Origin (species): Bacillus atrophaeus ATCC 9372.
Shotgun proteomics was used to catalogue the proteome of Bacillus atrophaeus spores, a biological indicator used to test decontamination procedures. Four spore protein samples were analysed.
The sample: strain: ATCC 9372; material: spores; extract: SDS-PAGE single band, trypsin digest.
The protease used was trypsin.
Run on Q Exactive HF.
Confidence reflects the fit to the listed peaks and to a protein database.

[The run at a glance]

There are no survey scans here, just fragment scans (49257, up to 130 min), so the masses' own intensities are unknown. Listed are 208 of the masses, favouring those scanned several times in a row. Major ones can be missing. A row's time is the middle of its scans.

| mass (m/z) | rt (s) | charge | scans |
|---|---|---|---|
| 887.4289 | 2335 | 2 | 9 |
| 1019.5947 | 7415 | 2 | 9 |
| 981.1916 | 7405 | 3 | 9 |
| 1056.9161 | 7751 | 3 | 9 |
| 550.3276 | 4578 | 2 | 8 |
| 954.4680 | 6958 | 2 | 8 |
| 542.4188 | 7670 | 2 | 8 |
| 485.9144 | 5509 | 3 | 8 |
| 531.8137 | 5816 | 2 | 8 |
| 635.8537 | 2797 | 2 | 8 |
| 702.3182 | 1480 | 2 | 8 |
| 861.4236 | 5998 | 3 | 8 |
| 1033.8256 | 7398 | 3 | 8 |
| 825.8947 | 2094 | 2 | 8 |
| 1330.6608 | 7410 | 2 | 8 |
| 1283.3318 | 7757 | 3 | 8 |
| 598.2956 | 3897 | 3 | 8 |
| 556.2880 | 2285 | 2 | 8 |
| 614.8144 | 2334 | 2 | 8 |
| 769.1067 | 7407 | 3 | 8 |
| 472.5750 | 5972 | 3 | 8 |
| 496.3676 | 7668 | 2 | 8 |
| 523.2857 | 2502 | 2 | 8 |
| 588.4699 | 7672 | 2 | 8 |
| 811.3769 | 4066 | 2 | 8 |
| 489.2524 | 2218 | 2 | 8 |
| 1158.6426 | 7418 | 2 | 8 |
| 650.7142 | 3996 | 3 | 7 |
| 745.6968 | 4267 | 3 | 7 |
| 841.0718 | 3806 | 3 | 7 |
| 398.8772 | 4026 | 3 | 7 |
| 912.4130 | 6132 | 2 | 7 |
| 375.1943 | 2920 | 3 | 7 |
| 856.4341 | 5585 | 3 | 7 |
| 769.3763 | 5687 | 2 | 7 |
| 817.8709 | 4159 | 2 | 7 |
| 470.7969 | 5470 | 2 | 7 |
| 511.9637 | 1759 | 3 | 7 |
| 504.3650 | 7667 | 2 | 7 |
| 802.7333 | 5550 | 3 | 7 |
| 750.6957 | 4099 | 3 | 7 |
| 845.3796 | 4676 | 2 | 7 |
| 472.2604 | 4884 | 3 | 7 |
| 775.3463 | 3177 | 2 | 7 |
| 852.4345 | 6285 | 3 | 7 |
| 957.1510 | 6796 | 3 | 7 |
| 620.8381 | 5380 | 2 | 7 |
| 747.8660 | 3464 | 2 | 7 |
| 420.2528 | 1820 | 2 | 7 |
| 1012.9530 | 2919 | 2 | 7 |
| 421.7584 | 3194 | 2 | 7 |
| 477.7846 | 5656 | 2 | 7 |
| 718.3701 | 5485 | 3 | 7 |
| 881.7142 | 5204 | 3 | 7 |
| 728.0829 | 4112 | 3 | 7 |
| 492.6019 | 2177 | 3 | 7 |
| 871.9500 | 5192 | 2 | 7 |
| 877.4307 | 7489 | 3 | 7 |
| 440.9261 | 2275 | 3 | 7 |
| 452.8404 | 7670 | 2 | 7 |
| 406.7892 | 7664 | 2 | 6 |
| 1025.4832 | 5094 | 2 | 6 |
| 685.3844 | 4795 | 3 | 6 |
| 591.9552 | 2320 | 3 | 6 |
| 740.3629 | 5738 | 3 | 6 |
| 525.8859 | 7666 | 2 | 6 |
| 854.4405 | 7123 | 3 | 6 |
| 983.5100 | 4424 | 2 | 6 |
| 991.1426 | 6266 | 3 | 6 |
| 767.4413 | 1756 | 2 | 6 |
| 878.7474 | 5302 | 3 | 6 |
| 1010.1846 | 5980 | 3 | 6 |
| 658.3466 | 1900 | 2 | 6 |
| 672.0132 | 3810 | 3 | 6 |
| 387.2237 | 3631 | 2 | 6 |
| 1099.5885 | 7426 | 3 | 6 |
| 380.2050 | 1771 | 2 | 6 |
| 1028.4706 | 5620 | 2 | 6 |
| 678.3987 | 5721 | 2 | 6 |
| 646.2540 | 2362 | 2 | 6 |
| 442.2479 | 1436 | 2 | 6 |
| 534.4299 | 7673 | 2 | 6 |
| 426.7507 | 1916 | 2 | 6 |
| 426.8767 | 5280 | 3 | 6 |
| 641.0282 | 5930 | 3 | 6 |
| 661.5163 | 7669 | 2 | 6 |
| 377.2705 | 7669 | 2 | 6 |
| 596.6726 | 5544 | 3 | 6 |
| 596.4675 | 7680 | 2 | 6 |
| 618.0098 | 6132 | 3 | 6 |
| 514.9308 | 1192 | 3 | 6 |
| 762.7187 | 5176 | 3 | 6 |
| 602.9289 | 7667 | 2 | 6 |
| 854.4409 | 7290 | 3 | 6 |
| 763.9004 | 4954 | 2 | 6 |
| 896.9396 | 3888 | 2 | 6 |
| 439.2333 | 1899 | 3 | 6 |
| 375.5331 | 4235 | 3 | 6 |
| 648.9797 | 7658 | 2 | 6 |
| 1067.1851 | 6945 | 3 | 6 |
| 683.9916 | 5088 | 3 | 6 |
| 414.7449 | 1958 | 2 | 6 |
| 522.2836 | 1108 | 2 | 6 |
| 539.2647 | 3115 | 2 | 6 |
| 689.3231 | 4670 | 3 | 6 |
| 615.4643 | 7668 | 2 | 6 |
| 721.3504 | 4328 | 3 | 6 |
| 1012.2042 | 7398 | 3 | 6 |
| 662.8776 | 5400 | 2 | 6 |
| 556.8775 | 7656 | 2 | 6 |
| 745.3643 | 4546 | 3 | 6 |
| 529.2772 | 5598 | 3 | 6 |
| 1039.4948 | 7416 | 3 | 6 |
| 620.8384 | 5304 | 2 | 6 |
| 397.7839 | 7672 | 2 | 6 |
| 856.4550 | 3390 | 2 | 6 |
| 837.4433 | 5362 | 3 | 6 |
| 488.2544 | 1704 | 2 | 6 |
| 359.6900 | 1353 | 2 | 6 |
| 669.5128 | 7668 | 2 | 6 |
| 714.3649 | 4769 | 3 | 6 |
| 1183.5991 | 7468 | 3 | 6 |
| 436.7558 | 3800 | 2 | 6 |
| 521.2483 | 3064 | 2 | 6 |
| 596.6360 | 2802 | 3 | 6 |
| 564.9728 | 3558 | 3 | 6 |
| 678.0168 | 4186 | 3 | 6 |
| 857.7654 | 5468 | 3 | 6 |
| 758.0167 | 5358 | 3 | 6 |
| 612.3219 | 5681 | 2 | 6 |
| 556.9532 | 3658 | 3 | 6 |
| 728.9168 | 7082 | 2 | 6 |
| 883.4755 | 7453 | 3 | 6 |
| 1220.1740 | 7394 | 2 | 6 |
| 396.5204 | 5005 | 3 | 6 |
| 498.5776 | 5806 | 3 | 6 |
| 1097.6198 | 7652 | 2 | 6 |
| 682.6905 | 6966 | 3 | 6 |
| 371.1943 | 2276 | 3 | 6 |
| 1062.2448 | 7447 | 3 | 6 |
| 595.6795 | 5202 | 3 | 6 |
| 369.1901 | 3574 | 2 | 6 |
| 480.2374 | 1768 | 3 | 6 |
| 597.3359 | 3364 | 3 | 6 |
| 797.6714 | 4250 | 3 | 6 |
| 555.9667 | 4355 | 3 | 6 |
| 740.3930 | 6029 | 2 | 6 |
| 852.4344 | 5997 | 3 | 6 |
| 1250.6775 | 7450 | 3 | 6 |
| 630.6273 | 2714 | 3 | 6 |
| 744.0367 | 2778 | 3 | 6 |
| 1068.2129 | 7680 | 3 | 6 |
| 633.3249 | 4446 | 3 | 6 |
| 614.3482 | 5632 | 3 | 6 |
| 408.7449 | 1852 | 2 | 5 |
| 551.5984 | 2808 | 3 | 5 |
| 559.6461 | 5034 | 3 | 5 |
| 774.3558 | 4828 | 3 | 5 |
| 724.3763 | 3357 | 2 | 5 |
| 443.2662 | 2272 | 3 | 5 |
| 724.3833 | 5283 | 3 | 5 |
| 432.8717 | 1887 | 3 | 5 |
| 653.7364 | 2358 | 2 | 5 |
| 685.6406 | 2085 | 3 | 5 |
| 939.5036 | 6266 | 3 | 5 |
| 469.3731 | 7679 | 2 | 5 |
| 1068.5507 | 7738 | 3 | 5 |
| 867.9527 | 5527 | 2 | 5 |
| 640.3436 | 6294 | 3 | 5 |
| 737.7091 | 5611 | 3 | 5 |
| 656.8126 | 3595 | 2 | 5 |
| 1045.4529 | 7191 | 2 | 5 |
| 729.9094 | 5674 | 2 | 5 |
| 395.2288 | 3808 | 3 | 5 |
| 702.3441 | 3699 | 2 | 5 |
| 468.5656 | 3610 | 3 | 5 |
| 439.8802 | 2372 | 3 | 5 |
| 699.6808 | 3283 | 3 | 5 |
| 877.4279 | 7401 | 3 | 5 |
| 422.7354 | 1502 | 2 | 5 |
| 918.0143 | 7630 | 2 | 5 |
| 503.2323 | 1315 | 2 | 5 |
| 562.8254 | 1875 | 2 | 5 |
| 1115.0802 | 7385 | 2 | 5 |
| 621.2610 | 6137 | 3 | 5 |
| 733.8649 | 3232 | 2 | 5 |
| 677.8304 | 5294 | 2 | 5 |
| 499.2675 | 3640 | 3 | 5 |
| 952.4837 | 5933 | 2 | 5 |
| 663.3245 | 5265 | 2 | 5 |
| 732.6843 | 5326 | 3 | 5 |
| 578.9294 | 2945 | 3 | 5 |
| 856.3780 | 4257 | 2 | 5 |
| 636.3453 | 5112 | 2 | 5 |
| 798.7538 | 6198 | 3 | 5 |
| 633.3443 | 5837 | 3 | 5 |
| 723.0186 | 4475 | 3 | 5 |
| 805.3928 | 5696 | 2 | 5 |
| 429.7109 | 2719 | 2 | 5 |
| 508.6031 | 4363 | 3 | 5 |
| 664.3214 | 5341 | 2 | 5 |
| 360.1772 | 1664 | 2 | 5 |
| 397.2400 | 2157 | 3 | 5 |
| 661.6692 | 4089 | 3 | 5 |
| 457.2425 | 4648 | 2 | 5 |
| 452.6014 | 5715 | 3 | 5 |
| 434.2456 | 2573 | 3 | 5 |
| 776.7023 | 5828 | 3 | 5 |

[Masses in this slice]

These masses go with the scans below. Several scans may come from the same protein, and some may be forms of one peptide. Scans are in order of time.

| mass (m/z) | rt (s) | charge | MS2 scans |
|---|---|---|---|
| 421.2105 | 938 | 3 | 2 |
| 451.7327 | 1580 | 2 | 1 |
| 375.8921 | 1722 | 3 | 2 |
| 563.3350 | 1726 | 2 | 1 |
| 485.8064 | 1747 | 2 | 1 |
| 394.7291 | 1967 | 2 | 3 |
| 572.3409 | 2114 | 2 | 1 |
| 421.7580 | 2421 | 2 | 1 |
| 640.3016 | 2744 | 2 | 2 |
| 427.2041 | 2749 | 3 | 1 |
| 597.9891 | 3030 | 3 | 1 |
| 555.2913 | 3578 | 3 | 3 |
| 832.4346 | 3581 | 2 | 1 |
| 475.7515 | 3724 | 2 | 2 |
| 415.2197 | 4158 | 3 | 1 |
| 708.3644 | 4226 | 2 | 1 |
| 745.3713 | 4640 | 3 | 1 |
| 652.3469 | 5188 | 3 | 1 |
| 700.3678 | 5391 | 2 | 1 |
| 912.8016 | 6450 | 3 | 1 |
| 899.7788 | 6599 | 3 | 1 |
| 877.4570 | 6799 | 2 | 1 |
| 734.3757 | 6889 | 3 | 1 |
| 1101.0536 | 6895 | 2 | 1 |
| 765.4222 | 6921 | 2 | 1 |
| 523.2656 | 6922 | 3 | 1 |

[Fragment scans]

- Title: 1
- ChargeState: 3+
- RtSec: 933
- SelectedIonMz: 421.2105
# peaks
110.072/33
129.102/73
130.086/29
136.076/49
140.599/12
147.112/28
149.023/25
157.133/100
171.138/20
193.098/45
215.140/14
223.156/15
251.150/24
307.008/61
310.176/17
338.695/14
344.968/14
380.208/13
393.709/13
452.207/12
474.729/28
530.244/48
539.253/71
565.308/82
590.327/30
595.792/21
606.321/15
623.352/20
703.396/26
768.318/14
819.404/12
Likeliest peptide: ALEETDRHYK
Certainty: 0.99
Peak identities: imm H = 110.072, y(1)-H2O = 129.102, y(1)-NH3 = 130.086, imm Y = 136.076, y(1) = 147.112, a(2) = 157.133, y(2) = 310.176, y(7) 2+ = 474.729, y(8)-H2O 2+ = 530.244, y(8) 2+ = 539.253, y(9) 2+ = 595.792, y(6) = 819.404

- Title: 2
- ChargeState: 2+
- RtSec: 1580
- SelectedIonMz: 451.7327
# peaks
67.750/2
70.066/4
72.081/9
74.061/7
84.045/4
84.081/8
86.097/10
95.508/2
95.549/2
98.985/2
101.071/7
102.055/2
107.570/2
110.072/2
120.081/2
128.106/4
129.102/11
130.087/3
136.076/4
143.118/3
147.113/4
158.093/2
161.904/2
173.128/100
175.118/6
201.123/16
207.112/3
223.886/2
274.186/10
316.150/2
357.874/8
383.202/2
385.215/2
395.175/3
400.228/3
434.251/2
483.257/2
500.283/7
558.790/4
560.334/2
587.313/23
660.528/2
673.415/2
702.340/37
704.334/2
Likeliest peptide: TVDSPEVR
Certainty: 0.99
Peak identities: imm P = 70.066, imm V = 72.081, a(1) = 74.061, imm E-H2O = 84.045, imm E = 102.055, y(1)-NH3 = 158.093, a(2) = 173.128, y(1) = 175.118, b(2) = 201.123, y(2) = 274.186, b(3) = 316.150, y(3)-H2O = 385.215, y(4)-NH3 = 483.257, y(4) = 500.283, y(5) = 587.313, y(6) = 702.340

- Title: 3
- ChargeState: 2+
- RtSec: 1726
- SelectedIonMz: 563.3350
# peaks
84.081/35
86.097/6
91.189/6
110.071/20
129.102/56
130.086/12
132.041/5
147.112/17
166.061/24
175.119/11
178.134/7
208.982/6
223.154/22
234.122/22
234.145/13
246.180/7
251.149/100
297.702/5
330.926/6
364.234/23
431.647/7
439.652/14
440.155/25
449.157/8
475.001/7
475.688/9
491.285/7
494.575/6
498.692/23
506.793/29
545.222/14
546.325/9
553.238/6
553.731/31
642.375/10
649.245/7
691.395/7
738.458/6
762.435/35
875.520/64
Likeliest peptide: LHLASLKESK
Certainty: 0.99
Peak identities: imm K-NH3 = 84.081, imm L/I = 86.097, imm H = 110.071, y(1)-H2O = 129.102, y(1)-NH3 = 130.086, y(1) = 147.112, a(2) = 223.154, y(2) = 234.145, b(2) = 251.149, b(3) = 364.234, y(4) = 491.285, y(9) 2+ = 506.793, y(6) = 691.395, y(7) = 762.435, y(8) = 875.520

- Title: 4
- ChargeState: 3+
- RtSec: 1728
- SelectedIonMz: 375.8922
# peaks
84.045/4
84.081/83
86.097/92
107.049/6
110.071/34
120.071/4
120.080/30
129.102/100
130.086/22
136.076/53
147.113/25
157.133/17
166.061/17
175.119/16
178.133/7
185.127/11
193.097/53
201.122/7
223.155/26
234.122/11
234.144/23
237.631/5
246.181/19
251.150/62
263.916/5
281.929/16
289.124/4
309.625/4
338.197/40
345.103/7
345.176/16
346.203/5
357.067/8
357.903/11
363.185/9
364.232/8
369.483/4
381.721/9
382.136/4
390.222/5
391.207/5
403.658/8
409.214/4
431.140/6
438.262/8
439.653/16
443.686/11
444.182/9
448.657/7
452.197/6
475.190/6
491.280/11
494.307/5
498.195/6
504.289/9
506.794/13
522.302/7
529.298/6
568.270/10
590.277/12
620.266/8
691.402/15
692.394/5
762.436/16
Same neutral mass as scan 3, at another charge and at about the same time. The peaks in common include scan 3's b(2), b(3), y(1), y(2), y(4), y(6), y(7) and y(9) 2+.
Likeliest peptide: LHLASLKESK
Certainty: 0.99
Peak identities: imm E-H2O = 84.045, imm K-NH3 = 84.081, imm L/I = 86.097, imm H = 110.071, y(1)-H2O = 129.102, y(1)-NH3 = 130.086, y(1) = 147.113, a(2) = 223.155, y(2) = 234.144, y(4)-NH3 2+ = 237.631, b(2) = 251.150, y(9) 3+ = 338.197, y(3)-H2O = 345.176, y(6) 2+ = 346.203, y(3) = 363.185, b(3) = 364.232, y(7) 2+ = 381.721, y(8) 2+ = 438.262, y(4) = 491.280, a(5) = 494.307, b(5)-H2O = 504.289, y(9) 2+ = 506.794, b(5) = 522.302, y(6) = 691.402, y(7) = 762.436

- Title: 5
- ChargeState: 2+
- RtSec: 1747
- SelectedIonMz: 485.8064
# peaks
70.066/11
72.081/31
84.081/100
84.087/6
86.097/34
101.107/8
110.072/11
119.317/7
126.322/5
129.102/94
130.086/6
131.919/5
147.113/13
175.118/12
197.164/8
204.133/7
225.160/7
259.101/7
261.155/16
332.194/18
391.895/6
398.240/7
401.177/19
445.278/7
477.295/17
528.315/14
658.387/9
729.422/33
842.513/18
Likeliest peptide: KLANVIAGGK
Certainty: 0.99
Peak identities: imm V = 72.081, imm K-NH3 = 84.081, imm L/I = 86.097, a(1) = 101.107, y(1)-H2O = 129.102, y(1)-NH3 = 130.086, y(1) = 147.113, y(2) = 204.133, b(2)-NH3 = 225.160, y(3) = 261.155, y(4) = 332.194, internal-LANV = 398.240, y(5) = 445.278, p-NH3 2+ = 477.295, y(7) = 658.387, y(8) = 729.422, y(9) = 842.513

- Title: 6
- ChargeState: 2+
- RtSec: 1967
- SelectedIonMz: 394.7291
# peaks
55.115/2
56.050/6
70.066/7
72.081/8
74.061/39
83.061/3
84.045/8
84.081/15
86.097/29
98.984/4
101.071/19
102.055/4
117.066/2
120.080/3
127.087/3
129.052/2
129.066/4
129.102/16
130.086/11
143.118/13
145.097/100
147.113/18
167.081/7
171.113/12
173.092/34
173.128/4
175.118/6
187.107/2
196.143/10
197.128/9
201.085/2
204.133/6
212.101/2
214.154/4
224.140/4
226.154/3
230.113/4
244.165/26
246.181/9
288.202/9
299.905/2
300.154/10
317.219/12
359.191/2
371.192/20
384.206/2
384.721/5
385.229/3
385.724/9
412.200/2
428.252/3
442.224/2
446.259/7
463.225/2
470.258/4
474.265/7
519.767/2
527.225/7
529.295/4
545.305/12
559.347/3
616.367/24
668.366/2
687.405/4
Likeliest peptide: TAGLEAVK
Certainty: 0.99
Peak identities: imm V = 72.081, a(1) = 74.061, imm E-H2O = 84.045, imm K-NH3 = 84.081, imm L/I = 86.097, internal-AG-CO = 101.071, imm E = 102.055, internal-AG = 129.066, y(1)-H2O = 129.102, y(1)-NH3 = 130.086, internal-GL-CO = 143.118, a(2) = 145.097, y(1) = 147.113, internal-GL = 171.113, b(2) = 173.092, internal-EA = 201.085, b(3)-H2O = 212.101, b(3) = 230.113, y(2) = 246.181, internal-GLE = 300.154, y(3) = 317.219, internal-AGLE = 371.192, p-H2O 2+ = 385.724, y(4)-H2O = 428.252, y(4) = 446.259, y(5) = 559.347, y(6) = 616.367, y(7) = 687.405

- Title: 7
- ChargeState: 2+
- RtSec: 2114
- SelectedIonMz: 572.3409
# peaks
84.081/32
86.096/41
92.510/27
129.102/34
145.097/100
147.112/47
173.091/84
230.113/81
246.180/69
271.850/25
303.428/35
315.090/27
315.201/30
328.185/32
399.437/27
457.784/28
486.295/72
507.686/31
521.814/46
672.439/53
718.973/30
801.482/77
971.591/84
Relative to scan 6, this peptide measures about 355.22 Da heavier. Shared peaks include scan 6's b(2), b(3), y(1) and y(2). Shifted by that mass: scan 6's y(3) to 672.439 (y(6) here), y(4) to 801.482 (y(7) here), y(6) to 971.591 (y(9) here).
Likeliest peptide: TAGLEAVKQVK
Certainty: 0.99
Peak identities: imm K-NH3 = 84.081, imm L/I = 86.096, y(1)-H2O = 129.102, a(2) = 145.097, y(1) = 147.112, b(2) = 173.091, b(3) = 230.113, y(2) = 246.180, y(8) 2+ = 457.784, y(9) 2+ = 486.295, y(10) 2+ = 521.814, y(6) = 672.439, y(7) = 801.482, y(9) = 971.591

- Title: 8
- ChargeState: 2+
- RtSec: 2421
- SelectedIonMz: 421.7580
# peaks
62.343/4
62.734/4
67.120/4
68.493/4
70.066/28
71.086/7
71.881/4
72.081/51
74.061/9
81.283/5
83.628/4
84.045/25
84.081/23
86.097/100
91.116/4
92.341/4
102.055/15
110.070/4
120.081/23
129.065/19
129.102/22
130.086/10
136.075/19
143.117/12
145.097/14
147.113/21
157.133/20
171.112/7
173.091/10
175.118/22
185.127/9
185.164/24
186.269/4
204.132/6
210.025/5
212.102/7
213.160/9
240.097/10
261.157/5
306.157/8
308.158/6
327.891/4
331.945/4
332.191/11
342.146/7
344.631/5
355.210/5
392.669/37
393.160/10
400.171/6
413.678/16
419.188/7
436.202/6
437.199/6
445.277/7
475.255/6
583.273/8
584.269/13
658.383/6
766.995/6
Relative to scan 5, this peptide measures about 128.10 Da lighter. Shared peaks include scan 5's y(1), y(2), y(3), y(4), y(5) and y(7).
Likeliest peptide: LANVIAGGK
Certainty: 0.99
Peak identities: imm V = 72.081, imm K-NH3 = 84.081, imm L/I = 86.097, y(1)-H2O = 129.102, y(1)-NH3 = 130.086, y(1) = 147.113, a(2) = 157.133, b(2) = 185.127, y(2) = 204.132, y(3) = 261.157, y(4) = 332.191, y(5) = 445.277, y(7) = 658.383

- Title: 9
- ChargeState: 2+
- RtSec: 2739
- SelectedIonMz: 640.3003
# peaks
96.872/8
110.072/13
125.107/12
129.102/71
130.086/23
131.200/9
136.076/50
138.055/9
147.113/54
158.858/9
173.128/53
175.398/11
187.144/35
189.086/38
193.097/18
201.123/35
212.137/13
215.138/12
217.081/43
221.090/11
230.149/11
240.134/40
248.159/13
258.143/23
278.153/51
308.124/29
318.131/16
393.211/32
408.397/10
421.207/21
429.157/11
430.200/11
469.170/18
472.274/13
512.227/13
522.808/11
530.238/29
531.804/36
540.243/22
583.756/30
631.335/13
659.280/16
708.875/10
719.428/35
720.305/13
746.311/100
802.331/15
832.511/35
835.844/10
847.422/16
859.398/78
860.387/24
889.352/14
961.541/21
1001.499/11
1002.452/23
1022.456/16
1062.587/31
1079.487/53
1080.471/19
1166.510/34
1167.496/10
Likeliest peptide: LSGYLSEHDMK
Certainty: 0.99
Peak identities: imm H = 110.072, y(1)-H2O = 129.102, y(1)-NH3 = 130.086, imm Y = 136.076, y(1) = 147.113, a(2) = 173.128, internal-SE-CO = 189.086, internal-GY-CO = 193.097, b(2) = 201.123, internal-SE = 217.081, internal-GY = 221.090, a(3) = 230.149, b(3)-H2O = 240.134, b(3) = 258.143, y(2) = 278.153, internal-SGY = 308.124, a(4) = 393.211, b(4) = 421.207, y(7) 2+ = 430.200, y(4)-H2O = 512.227, y(4) = 530.238, y(9) 2+ = 540.243, y(10) 2+ = 583.756, y(5) = 659.280, y(6) = 746.311, y(7) = 859.398, b(9) = 1002.452, y(8) = 1022.456, y(9) = 1079.487, y(10) = 1166.510

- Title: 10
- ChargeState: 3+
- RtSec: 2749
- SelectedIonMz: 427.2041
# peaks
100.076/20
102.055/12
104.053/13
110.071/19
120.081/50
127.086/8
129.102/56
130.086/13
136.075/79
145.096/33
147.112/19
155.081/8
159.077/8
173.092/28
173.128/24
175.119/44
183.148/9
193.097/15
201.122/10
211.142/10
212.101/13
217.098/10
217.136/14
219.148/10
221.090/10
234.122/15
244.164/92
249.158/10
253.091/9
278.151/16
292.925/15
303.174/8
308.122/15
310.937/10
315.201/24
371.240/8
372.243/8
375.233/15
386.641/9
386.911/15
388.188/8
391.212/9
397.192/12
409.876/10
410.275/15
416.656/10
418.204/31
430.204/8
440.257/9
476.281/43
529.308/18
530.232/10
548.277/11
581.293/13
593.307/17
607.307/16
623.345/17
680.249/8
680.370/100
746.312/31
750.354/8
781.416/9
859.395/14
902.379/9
Same neutral mass as scan 9, at another charge and at about the same time. Shared peaks include scan 9's b(2), y(1), y(2), y(4), y(6), y(7) and y(7) 2+.
Likeliest peptide: LSGYLSEHDMK
Certainty: 0.99
Peak identities: imm E = 102.055, imm M = 104.053, imm H = 110.071, y(1)-H2O = 129.102, y(1)-NH3 = 130.086, imm Y = 136.075, y(1) = 147.112, a(2) = 173.128, b(2) = 201.122, y(2) = 278.151, internal-SGY = 308.122, y(7) 2+ = 430.204, y(4) = 530.232, y(6) = 746.312, b(7) = 750.354, y(7) = 859.395
Probable second peptide in the scan: ATGFTSIR/2 at m/z 426.73, with b(2) = 173.092, y(1) = 175.119, y(3) = 375.233, y(4) = 476.281, y(5) = 623.345, y(6) = 680.370, y(7) = 781.416

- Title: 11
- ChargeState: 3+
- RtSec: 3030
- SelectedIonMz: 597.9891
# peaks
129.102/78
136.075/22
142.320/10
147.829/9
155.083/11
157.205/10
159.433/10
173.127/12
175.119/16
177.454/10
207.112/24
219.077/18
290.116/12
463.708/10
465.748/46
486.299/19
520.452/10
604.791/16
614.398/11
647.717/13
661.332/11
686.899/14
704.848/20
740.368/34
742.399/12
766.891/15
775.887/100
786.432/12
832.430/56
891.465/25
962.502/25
Likeliest peptide: KLAASLYDNGYRPPAR
Certainty: 0.99
Peak identities: imm Y = 136.075, y(1) = 175.119, y(8) 2+ = 465.748, y(10) 2+ = 604.791, y(11) 2+ = 661.332, y(12) 2+ = 704.848, y(13) 2+ = 740.368, y(6)-NH3 = 742.399, y(14)-H2O 2+ = 766.891, y(14) 2+ = 775.887, y(15) 2+ = 832.430

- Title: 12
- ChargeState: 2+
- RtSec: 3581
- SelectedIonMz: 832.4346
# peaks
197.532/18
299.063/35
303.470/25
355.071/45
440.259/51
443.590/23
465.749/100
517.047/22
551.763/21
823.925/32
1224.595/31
Likeliest peptide: LAASLYDNGYRPPAR
Certainty: 0.60
Peak identities: y(4) = 440.259, y(8) 2+ = 465.749, p-NH3 2+ = 823.925, b(11) = 1224.595

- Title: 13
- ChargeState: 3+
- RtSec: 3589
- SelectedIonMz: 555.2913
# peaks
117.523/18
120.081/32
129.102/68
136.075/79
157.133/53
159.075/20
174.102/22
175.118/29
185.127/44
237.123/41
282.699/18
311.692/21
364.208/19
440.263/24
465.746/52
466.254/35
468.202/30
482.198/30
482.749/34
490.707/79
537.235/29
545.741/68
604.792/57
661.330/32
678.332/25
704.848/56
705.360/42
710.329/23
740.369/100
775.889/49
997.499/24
Relative to scan 11, this peptide measures about 128.09 Da lighter. Shared peaks include scan 11's y(1), y(8) 2+, y(10) 2+, y(12) 2+, y(13) 2+ and y(14) 2+.
Likeliest peptide: LAASLYDNGYRPPAR
Certainty: 0.99
Peak identities: imm Y = 136.075, a(2) = 157.133, internal-AS = 159.075, y(1) = 175.118, b(2) = 185.127, y(4) = 440.263, y(8) 2+ = 465.746, y(10) 2+ = 604.792, b(12) 2+ = 661.330, y(12) 2+ = 704.848, y(13) 2+ = 740.369, y(14) 2+ = 775.889

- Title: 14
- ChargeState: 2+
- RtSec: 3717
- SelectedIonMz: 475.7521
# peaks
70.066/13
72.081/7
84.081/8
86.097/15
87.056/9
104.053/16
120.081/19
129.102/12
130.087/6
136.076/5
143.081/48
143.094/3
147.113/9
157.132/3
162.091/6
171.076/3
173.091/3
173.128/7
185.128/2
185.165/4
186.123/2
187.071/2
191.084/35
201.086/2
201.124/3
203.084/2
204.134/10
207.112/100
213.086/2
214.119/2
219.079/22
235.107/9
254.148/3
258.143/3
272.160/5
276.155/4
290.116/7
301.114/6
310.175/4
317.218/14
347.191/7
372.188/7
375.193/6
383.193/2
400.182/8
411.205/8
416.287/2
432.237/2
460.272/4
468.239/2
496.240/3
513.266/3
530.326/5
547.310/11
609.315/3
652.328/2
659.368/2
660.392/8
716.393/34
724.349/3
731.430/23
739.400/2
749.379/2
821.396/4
Likeliest peptide: SFGENVLGK
Certainty: 0.99
Peak identities: imm V = 72.081, imm K-NH3 = 84.081, imm L/I = 86.097, imm N = 87.056, imm F = 120.081, y(1)-H2O = 129.102, y(1)-NH3 = 130.087, y(1) = 147.113, y(2)-H2O = 186.123, internal-GE = 187.071, y(2) = 204.134, a(2) = 207.112, internal-NV = 214.119, b(2) = 235.107, internal-GEN = 301.114, y(3) = 317.218, internal-GENV = 400.182, y(4) = 416.287, y(8) 2+ = 432.237, y(5) = 530.326, y(6) = 659.368, y(7) = 716.393

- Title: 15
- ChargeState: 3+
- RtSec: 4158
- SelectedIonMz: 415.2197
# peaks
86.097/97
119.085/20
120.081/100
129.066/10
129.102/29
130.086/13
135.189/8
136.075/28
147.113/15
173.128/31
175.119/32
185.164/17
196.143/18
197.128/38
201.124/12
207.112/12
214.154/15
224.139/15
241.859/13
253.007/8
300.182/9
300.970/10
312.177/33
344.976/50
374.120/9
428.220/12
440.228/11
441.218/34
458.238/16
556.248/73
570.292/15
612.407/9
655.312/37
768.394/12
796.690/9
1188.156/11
Likeliest peptide: QIFSLVDEHR
Certainty: 0.99
Peak identities: imm L/I = 86.097, imm F = 120.081, internal-SL-CO = 173.128, y(1) = 175.119, internal-SL = 201.124, a(2) = 214.154, b(2)-H2O = 224.139, y(2) = 312.177, y(7) 2+ = 428.220, y(3) = 441.218, b(4)-H2O = 458.238, y(4) = 556.248, y(5) = 655.312, y(6) = 768.394

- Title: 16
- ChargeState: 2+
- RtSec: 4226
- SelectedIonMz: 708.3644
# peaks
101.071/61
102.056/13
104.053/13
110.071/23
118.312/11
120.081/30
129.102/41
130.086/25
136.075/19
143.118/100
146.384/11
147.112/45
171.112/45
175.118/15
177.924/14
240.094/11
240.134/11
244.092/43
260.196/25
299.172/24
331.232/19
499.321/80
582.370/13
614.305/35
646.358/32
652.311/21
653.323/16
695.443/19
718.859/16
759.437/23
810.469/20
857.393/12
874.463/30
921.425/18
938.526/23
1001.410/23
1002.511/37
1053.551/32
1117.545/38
Likeliest peptide: GLQDGADIM[Oxidation]PAAIK
Certainty: 0.99
Peak identities: imm Q = 101.071, imm M = 104.053, y(1)-H2O = 129.102, y(1)-NH3 = 130.086, a(2) = 143.118, y(1) = 147.112, b(2) = 171.112, internal-PAA = 240.134, internal-QD = 244.092, y(2) = 260.196, b(3) = 299.172, y(3) = 331.232, y(5) = 499.321, y(12)-H2O 2+ = 614.305, y(6) = 646.358, y(7)-CH4SO = 695.443, y(7) = 759.437, y(8)-CH4SO = 810.469, y(8) = 874.463, y(10)-CH4SO = 938.526, y(10) = 1002.511, y(11)-CH4SO = 1053.551, y(11) = 1117.545

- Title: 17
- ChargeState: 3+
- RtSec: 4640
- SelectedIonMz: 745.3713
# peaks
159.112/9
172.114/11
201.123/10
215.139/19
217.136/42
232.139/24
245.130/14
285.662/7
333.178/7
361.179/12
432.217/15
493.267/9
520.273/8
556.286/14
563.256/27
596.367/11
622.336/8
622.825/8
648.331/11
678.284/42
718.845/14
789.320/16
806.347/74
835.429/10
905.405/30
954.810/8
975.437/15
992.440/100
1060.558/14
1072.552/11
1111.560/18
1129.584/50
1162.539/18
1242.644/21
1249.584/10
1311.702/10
Likeliest peptide: KPGSIISSNTSGISVQDMAEGR
Certainty: 0.99
Peak identities: internal-SI = 201.123, y(2) = 232.139, y(3) = 361.179, y(4) = 432.217, b(10) 2+ = 493.267, b(12)-H2O 2+ = 556.286, y(5) = 563.256, b(6) = 596.367, y(6) = 678.284, y(7)-NH3 = 789.320, y(7) = 806.347, y(8) = 905.405, y(9) = 992.440, b(11) = 1072.552, b(12)-H2O = 1111.560, b(12) = 1129.584, y(11) = 1162.539, b(13) = 1242.644, y(12) = 1249.584, b(14)-H2O = 1311.702

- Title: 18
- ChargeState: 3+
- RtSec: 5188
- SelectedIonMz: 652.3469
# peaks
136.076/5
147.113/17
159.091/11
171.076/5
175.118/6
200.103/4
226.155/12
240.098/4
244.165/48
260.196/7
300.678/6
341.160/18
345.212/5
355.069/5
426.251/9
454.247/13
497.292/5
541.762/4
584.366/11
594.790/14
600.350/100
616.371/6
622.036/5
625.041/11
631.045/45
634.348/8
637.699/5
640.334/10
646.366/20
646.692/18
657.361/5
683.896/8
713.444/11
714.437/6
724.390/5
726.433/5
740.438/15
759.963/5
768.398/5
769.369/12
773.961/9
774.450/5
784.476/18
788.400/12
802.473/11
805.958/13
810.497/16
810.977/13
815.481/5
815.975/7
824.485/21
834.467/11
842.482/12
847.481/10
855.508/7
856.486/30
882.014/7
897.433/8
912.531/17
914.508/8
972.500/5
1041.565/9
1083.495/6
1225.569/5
Likeliest peptide: QSAEKLEQEGAAIPGWIK
Certainty: 0.99
Peak identities: y(1) = 147.113, imm W = 159.091, internal-GAA = 200.103, y(2) = 260.196, y(5) 2+ = 300.678, internal-PGW = 341.160, internal-IPGW = 454.247, b(10)-H2O 2+ = 541.762, y(5) = 600.350, b(6)-NH3 = 640.334, b(6) = 657.361, y(6) = 713.444, b(7)-H2O = 768.398, b(7)-NH3 = 769.369, y(7) = 784.476, y(8) = 855.508, b(8)-NH3 = 897.433, y(9) = 912.531, y(10) = 1041.565, b(10)-NH3 = 1083.495, b(12)-NH3 = 1225.569

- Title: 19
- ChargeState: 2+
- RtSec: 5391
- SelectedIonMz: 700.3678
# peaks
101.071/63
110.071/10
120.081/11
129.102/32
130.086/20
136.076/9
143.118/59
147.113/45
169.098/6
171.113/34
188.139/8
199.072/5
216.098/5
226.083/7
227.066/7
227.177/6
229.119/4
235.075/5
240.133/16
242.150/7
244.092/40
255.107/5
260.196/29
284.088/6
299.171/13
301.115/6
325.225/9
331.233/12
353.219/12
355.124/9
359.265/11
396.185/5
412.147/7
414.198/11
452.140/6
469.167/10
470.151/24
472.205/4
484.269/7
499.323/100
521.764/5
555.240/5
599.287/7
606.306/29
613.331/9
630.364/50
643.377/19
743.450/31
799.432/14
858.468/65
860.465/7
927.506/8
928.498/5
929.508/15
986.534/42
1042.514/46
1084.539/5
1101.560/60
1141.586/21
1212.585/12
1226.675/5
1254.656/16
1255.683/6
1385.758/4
Against scan 16, the neutral mass is about 15.99 Da lighter. Recurring here: scan 16's b(2), b(3), y(1), y(2), y(3) and y(5). Moved by the same mass: that scan's y(6) to 630.364, y(7) to 743.450, y(8) to 858.468, y(10) to 986.534, y(11) to 1101.560.
Likeliest peptide: GLQDGADIMPAAIK
Certainty: 0.99
Peak identities: imm Q = 101.071, y(1)-H2O = 129.102, y(1)-NH3 = 130.086, a(2) = 143.118, y(1) = 147.113, internal-PA = 169.098, b(2) = 171.113, internal-QD-CO = 216.098, internal-DI = 229.119, internal-PAA = 240.133, internal-LQ = 242.150, internal-QD = 244.092, y(2) = 260.196, b(3) = 299.171, internal-QDG = 301.115, y(3) = 331.233, internal-PAAI = 353.219, b(4)-H2O = 396.185, b(4) = 414.198, y(5) = 499.323, y(12)-H2O 2+ = 606.306, y(6)-NH3 = 613.331, y(6) = 630.364, y(7) = 743.450, y(8) = 858.468, y(9) = 929.508, y(10) = 986.534, y(11)-NH3 = 1084.539, y(11) = 1101.560, y(12)-NH3 = 1212.585
Probable second peptide in the scan: DRLVESVQDVLK/2 at m/z 700.90, with y(3) = 359.265, b(7) = 799.432, b(9) = 1042.514, b(10) = 1141.586

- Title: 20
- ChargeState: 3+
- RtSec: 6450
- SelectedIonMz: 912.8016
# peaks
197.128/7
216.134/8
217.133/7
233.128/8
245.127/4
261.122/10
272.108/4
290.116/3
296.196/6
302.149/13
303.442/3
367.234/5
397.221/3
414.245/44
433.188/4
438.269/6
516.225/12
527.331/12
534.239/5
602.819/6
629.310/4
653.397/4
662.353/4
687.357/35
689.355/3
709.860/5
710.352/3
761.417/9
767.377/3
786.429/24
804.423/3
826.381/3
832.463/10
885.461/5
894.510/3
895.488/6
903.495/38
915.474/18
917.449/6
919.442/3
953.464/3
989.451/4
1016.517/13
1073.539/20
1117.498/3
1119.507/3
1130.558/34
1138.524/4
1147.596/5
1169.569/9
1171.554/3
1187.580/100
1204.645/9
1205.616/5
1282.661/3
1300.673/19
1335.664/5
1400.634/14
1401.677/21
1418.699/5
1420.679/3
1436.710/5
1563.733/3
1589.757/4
Likeliest peptide: YSSKPVVAAPFGMTLGGGTEVC[Carbamidomethyl]LPAAR
Certainty: 0.99
Peak identities: internal-PV = 197.128, internal-SK = 216.134, internal-PF-CO = 217.133, internal-PF = 245.127, internal-GMT-H2O = 272.108, internal-GMT = 290.116, internal-PVV = 296.196, internal-PFG = 302.149, internal-PVVA = 367.234, y(4)-NH3 = 397.221, y(4) = 414.245, internal-PFGM = 433.188, internal-PVVAA = 438.269, y(5) = 527.331, internal-PFGMT = 534.239, b(12) 2+ = 602.819, b(6) = 662.353, y(6) = 687.357, b(14)-H2O 2+ = 709.860, b(14)-NH3 2+ = 710.352, b(7) = 761.417, y(7) = 786.429, b(8) = 832.463, b(9) = 903.495, y(8) = 915.474, y(18) 2+ = 917.449, y(9) = 1016.517, y(10) = 1073.539, y(11) = 1130.558, b(11) = 1147.596, y(12)-H2O = 1169.569, y(12) = 1187.580, b(12) = 1204.645, y(13)-H2O = 1282.661, y(13) = 1300.673, b(13) = 1335.664, b(14)-H2O = 1418.699, b(14) = 1436.710, y(16) = 1589.757

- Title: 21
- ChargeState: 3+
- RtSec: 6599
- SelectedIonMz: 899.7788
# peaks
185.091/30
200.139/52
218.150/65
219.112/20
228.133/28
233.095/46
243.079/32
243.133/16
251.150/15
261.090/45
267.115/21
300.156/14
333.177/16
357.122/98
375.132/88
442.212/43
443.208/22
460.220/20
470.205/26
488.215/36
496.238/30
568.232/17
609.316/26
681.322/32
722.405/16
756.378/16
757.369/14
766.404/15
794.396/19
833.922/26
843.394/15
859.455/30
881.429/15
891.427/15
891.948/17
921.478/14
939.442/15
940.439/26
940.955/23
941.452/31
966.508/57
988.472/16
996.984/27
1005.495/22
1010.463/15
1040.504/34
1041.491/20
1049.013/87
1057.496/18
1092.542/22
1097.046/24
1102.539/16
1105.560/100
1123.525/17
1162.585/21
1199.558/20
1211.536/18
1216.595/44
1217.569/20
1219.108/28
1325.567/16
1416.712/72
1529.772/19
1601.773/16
Likeliest peptide: EMNILSEVDHISINQDHLLYDAK
Certainty: 0.99
Peak identities: y(2)-H2O = 200.139, y(2) = 218.150, internal-NI = 228.133, a(2) = 233.095, b(2)-H2O = 243.079, internal-HI = 251.150, b(2) = 261.090, y(3) = 333.177, b(3)-H2O = 357.122, b(3) = 375.132, a(4) = 460.220, b(4)-H2O = 470.205, b(4) = 488.215, y(4) = 496.238, y(5) = 609.316, y(6) = 722.405, y(14) 2+ = 833.922, y(7) = 859.455, y(15) 2+ = 891.427, b(17) 2+ = 988.472, y(17)-NH3 2+ = 996.984, y(17) 2+ = 1005.495, y(18)-NH3 2+ = 1040.504, y(18) 2+ = 1049.013, b(19)-H2O 2+ = 1092.542, y(19)-NH3 2+ = 1097.046, y(9) = 1102.539, y(19) 2+ = 1105.560, y(10)-NH3 = 1199.558, y(10) = 1216.595, y(21) 2+ = 1219.108, y(12) = 1416.712, y(13) = 1529.772

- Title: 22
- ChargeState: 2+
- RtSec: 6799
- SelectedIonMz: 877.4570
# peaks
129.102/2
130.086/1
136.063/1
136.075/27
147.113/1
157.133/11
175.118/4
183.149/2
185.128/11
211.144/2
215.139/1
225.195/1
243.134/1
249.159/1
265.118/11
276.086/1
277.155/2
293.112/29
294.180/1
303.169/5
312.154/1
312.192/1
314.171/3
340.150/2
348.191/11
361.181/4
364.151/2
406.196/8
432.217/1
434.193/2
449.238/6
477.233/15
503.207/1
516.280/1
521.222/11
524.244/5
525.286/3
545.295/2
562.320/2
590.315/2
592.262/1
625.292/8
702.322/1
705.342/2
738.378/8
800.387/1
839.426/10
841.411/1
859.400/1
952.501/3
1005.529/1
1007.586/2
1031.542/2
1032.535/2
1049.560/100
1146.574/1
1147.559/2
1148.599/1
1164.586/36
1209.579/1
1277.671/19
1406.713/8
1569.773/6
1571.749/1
Likeliest peptide: AIYELDPLTLTYGER
Certainty: 0.99
Peak identities: imm Y = 136.075, a(2) = 157.133, y(1) = 175.118, internal-PL-CO = 183.149, b(2) = 185.128, internal-PL = 211.144, internal-LT = 215.139, internal-EL = 243.134, internal-IY-CO = 249.159, internal-TY = 265.118, internal-IY = 277.155, internal-YE = 293.112, internal-PLT-H2O = 294.180, internal-PLT = 312.192, b(3) = 348.191, y(3) = 361.181, internal-IYE = 406.196, a(4) = 449.238, b(4) = 477.233, y(9)-H2O 2+ = 516.280, internal-YELD = 521.222, y(4) = 524.244, y(9) 2+ = 525.286, a(5) = 562.320, b(5) = 590.315, y(5) = 625.292, b(6) = 705.342, y(6) = 738.378, y(7) = 839.426, y(8) = 952.501, y(9)-H2O = 1031.542, y(9)-NH3 = 1032.535, y(9) = 1049.560, y(10)-H2O = 1146.574, y(10)-NH3 = 1147.559, y(10) = 1164.586, y(11) = 1277.671, y(12) = 1406.713, y(13) = 1569.773

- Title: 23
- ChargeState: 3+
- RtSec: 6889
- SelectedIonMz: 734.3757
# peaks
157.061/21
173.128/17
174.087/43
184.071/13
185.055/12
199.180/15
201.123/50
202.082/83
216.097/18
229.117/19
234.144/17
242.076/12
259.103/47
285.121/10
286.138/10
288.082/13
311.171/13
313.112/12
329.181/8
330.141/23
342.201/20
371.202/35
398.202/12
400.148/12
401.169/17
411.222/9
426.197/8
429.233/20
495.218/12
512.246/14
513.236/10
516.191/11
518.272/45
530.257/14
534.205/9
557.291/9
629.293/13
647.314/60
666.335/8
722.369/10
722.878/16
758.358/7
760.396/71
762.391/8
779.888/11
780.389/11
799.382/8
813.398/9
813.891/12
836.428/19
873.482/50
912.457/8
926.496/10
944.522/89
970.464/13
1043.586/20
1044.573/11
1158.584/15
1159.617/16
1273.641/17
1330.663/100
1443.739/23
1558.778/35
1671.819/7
Likeliest peptide: NSGASLIDIGDDVALLEFHSK
Certainty: 0.99
Peak identities: internal-SL-CO = 173.128, a(2) = 174.087, b(2)-H2O = 184.071, b(2)-NH3 = 185.055, internal-SL = 201.123, b(2) = 202.082, internal-SGA = 216.097, internal-ID = 229.117, y(2) = 234.144, b(3)-NH3 = 242.076, b(3) = 259.103, internal-DIG = 286.138, internal-GDD = 288.082, b(4)-NH3 = 313.112, internal-GASL = 329.181, b(4) = 330.141, internal-LID = 342.201, y(3) = 371.202, b(5)-NH3 = 400.148, internal-DIGD = 401.169, internal-SLID = 429.233, b(6)-H2O = 512.246, b(6)-NH3 = 513.236, y(4) = 518.272, b(6) = 530.257, y(5) = 647.314, y(13) 2+ = 722.369, b(8) = 758.358, y(6) = 760.396, y(14) 2+ = 779.888, y(14) 2+ M+1 = 780.389, y(15) 2+ = 836.428, y(7) = 873.482, y(8)-H2O = 926.496, y(8) = 944.522, y(9) = 1043.586, y(11) = 1273.641, y(12) = 1330.663, y(13) = 1443.739, y(14) = 1558.778

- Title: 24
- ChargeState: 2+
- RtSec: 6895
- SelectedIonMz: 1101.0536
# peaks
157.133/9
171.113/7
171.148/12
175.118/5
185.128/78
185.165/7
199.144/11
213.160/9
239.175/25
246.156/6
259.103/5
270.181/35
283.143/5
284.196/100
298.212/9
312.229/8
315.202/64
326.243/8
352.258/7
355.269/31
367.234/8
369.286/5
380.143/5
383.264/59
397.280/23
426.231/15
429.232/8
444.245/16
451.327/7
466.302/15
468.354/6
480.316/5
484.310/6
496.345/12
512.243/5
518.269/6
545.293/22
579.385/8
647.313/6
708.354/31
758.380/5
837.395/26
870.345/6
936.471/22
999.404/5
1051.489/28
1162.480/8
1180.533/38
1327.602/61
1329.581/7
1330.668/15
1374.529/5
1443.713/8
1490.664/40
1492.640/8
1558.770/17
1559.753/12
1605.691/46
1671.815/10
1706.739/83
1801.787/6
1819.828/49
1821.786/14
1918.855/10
The same neutral mass as scan 23, in a different charge state and at about the same time. The peaks in common include scan 23's b(3), y(4), y(5), y(12) and y(14).
Likeliest peptide: NSGASLIDIGDDVALLEFHSK
Certainty: 0.90
Peak identities: b(3) = 259.103, b(6)-H2O = 512.243, y(4) = 518.269, y(5) = 647.313, y(12) = 1330.668, y(14) = 1558.770
Probable second peptide in the scan: IAVVLTDYFEDVEYTEPAK/2 at m/z 1101.55, with b(2) = 185.128, b(3) = 284.196, y(3) = 315.202, b(4) = 383.264, y(4) = 444.245, b(5) = 496.345, y(5) = 545.293, y(6) = 708.354, y(7) = 837.395, y(8) = 936.471, y(9) = 1051.489, y(10) = 1180.533, y(11) = 1327.602, y(12) = 1490.664, y(13) = 1605.691, y(14) = 1706.739, y(15) = 1819.828

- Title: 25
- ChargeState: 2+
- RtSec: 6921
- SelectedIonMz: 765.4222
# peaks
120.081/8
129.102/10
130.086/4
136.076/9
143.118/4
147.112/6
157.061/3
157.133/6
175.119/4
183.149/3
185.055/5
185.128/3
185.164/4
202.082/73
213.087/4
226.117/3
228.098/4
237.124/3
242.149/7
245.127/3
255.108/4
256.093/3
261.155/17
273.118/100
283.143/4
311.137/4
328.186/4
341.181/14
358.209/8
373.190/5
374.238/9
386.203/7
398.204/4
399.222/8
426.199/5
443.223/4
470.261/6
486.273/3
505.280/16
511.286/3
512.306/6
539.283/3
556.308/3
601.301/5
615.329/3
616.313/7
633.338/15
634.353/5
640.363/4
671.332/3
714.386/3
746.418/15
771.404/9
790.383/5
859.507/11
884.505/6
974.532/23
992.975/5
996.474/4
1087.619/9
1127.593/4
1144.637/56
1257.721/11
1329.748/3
Likeliest peptide: SNAIGLDIIQMINK
Certainty: 0.99
Peak identities: y(1)-H2O = 129.102, y(1)-NH3 = 130.086, y(1) = 147.112, internal-AI-CO = 157.133, b(2)-NH3 = 185.055, internal-AI = 185.128, b(2) = 202.082, internal-IQ = 242.149, a(3) = 245.127, b(3)-H2O = 255.108, b(3)-NH3 = 256.093, y(2) = 261.155, b(3) = 273.118, a(4) = 358.209, internal-IQM = 373.190, y(3) = 374.238, b(4) = 386.203, internal-IGLD = 399.222, b(5)-NH3 = 426.199, b(5) = 443.223, internal-DIIQ = 470.261, internal-IIQM = 486.273, y(4) = 505.280, b(6)-NH3 = 539.283, b(6) = 556.308, y(5)-NH3 = 616.313, y(5) = 633.338, b(7) = 671.332, y(6) = 746.418, y(7) = 859.507, y(8) = 974.532, y(9) = 1087.619, y(10) = 1144.637, y(11) = 1257.721

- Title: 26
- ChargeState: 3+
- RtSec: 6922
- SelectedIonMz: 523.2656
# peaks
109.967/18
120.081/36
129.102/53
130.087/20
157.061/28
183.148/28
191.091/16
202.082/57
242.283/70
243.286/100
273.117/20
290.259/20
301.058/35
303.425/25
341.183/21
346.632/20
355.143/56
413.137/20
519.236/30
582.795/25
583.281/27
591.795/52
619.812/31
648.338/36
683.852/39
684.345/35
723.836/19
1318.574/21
Likeliest peptide: SNAIGLDIIQMINK, carrying a calcium ion in place of two protons (+37.947 Da) at an undetermined site
Certainty: 0.40
Peak identities: y(1)-H2O = 129.102, y(1)-NH3 = 130.087, b(2) = 202.082, b(3) = 273.117, y(10)-H2O 2+ = 582.795, y(10)-NH3 2+ = 583.281, y(10) 2+ = 591.795, y(11) 2+ = 648.338, y(12) 2+ = 683.852

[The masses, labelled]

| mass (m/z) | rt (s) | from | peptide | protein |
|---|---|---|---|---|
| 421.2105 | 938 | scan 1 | ALEETDRHYK | Enoyl-CoA hydratase/3-hydroxyacyl-CoA dehydrogenase (A0ABM5M0Z0) |
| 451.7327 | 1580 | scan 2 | TVDSPEVR | Enoyl-CoA hydratase/3-hydroxyacyl-CoA dehydrogenase (A0ABM5M0Z0) |
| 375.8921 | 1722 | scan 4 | LHLASLKESK | Enoyl-CoA hydratase/3-hydroxyacyl-CoA dehydrogenase (A0ABM5M0Z0) |
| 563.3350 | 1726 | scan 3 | LHLASLKESK | Enoyl-CoA hydratase/3-hydroxyacyl-CoA dehydrogenase (A0ABM5M0Z0) |
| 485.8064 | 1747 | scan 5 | KLANVIAGGK | Enoyl-CoA hydratase/3-hydroxyacyl-CoA dehydrogenase (A0ABM5M0Z0) |
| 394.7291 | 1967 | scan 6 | TAGLEAVK | Enoyl-CoA hydratase/3-hydroxyacyl-CoA dehydrogenase (A0ABM5M0Z0) |
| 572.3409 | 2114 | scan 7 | TAGLEAVKQVK | Enoyl-CoA hydratase/3-hydroxyacyl-CoA dehydrogenase (A0ABM5M0Z0) |
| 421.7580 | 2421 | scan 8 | LANVIAGGK | Enoyl-CoA hydratase/3-hydroxyacyl-CoA dehydrogenase (A0ABM5M0Z0) |
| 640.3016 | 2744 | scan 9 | LSGYLSEHDMK | Enoyl-CoA hydratase/3-hydroxyacyl-CoA dehydrogenase (A0ABM5M0Z0) |
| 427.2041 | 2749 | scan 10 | LSGYLSEHDMK | Enoyl-CoA hydratase/3-hydroxyacyl-CoA dehydrogenase (A0ABM5M0Z0) |
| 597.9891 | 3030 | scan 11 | KLAASLYDNGYRPPAR | Enoyl-CoA hydratase/3-hydroxyacyl-CoA dehydrogenase (A0ABM5M0Z0) |
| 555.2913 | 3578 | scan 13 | LAASLYDNGYRPPAR | Enoyl-CoA hydratase/3-hydroxyacyl-CoA dehydrogenase (A0ABM5M0Z0) |
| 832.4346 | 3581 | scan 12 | LAASLYDNGYRPPAR (uncertain) | Enoyl-CoA hydratase/3-hydroxyacyl-CoA dehydrogenase (A0ABM5M0Z0), if the peptide is right |
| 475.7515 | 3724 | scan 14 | SFGENVLGK | Enoyl-CoA hydratase/3-hydroxyacyl-CoA dehydrogenase (A0ABM5M0Z0) |
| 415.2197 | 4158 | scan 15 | QIFSLVDEHR | Enoyl-CoA hydratase/3-hydroxyacyl-CoA dehydrogenase (A0ABM5M0Z0) |
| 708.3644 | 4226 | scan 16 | GLQDGADIM[Oxidation]PAAIK | Enoyl-CoA hydratase/3-hydroxyacyl-CoA dehydrogenase (A0ABM5M0Z0) |
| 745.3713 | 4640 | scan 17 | KPGSIISSNTSGISVQDMAEGR | Enoyl-CoA hydratase/3-hydroxyacyl-CoA dehydrogenase (A0ABM5M0Z0) |
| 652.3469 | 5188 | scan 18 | QSAEKLEQEGAAIPGWIK | Enoyl-CoA hydratase/3-hydroxyacyl-CoA dehydrogenase (A0ABM5M0Z0) |
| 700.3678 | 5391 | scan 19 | GLQDGADIMPAAIK | Enoyl-CoA hydratase/3-hydroxyacyl-CoA dehydrogenase (A0ABM5M0Z0) |
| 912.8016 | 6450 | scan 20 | YSSKPVVAAPFGMTLGGGTEVC[Carbamidomethyl]LPAAR | Enoyl-CoA hydratase/3-hydroxyacyl-CoA dehydrogenase (A0ABM5M0Z0) |
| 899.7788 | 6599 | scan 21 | EMNILSEVDHISINQDHLLYDAK | Enoyl-CoA hydratase/3-hydroxyacyl-CoA dehydrogenase (A0ABM5M0Z0) |
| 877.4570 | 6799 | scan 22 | AIYELDPLTLTYGER | Enoyl-CoA hydratase/3-hydroxyacyl-CoA dehydrogenase (A0ABM5M0Z0) |
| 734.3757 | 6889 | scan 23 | NSGASLIDIGDDVALLEFHSK | Enoyl-CoA hydratase/3-hydroxyacyl-CoA dehydrogenase (A0ABM5M0Z0) |
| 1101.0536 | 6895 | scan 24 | NSGASLIDIGDDVALLEFHSK | Enoyl-CoA hydratase/3-hydroxyacyl-CoA dehydrogenase (A0ABM5M0Z0) |
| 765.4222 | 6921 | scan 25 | SNAIGLDIIQMINK | Enoyl-CoA hydratase/3-hydroxyacyl-CoA dehydrogenase (A0ABM5M0Z0) |
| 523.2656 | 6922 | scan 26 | SNAIGLDIIQMINK, carrying a calcium ion in place of two protons (+37.947 Da) at an undetermined site (only a guess) | Enoyl-CoA hydratase/3-hydroxyacyl-CoA dehydrogenase (A0ABM5M0Z0), if the peptide is right |

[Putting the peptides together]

- Scans 1, 2, 3, 4, 5, 6, 7, 8, 9, 10, 11, 13, 14, 15, 16, 17, 18, 19, 20, 21, 22, 23, 24 and 25: 20 peptides of Enoyl-CoA hydratase/3-hydroxyacyl-CoA dehydrogenase (BATR1942_14340, A0ABM5M0Z0). These scans cover residues 51-58, 117-148, 189-197, 311-325, 330-340, 410-427, 463-472, 478-522, 570-596, 631-644, 663-701, 724-734 and 738-747 of its 792 residues. Scans 12 and 26 may belong here too.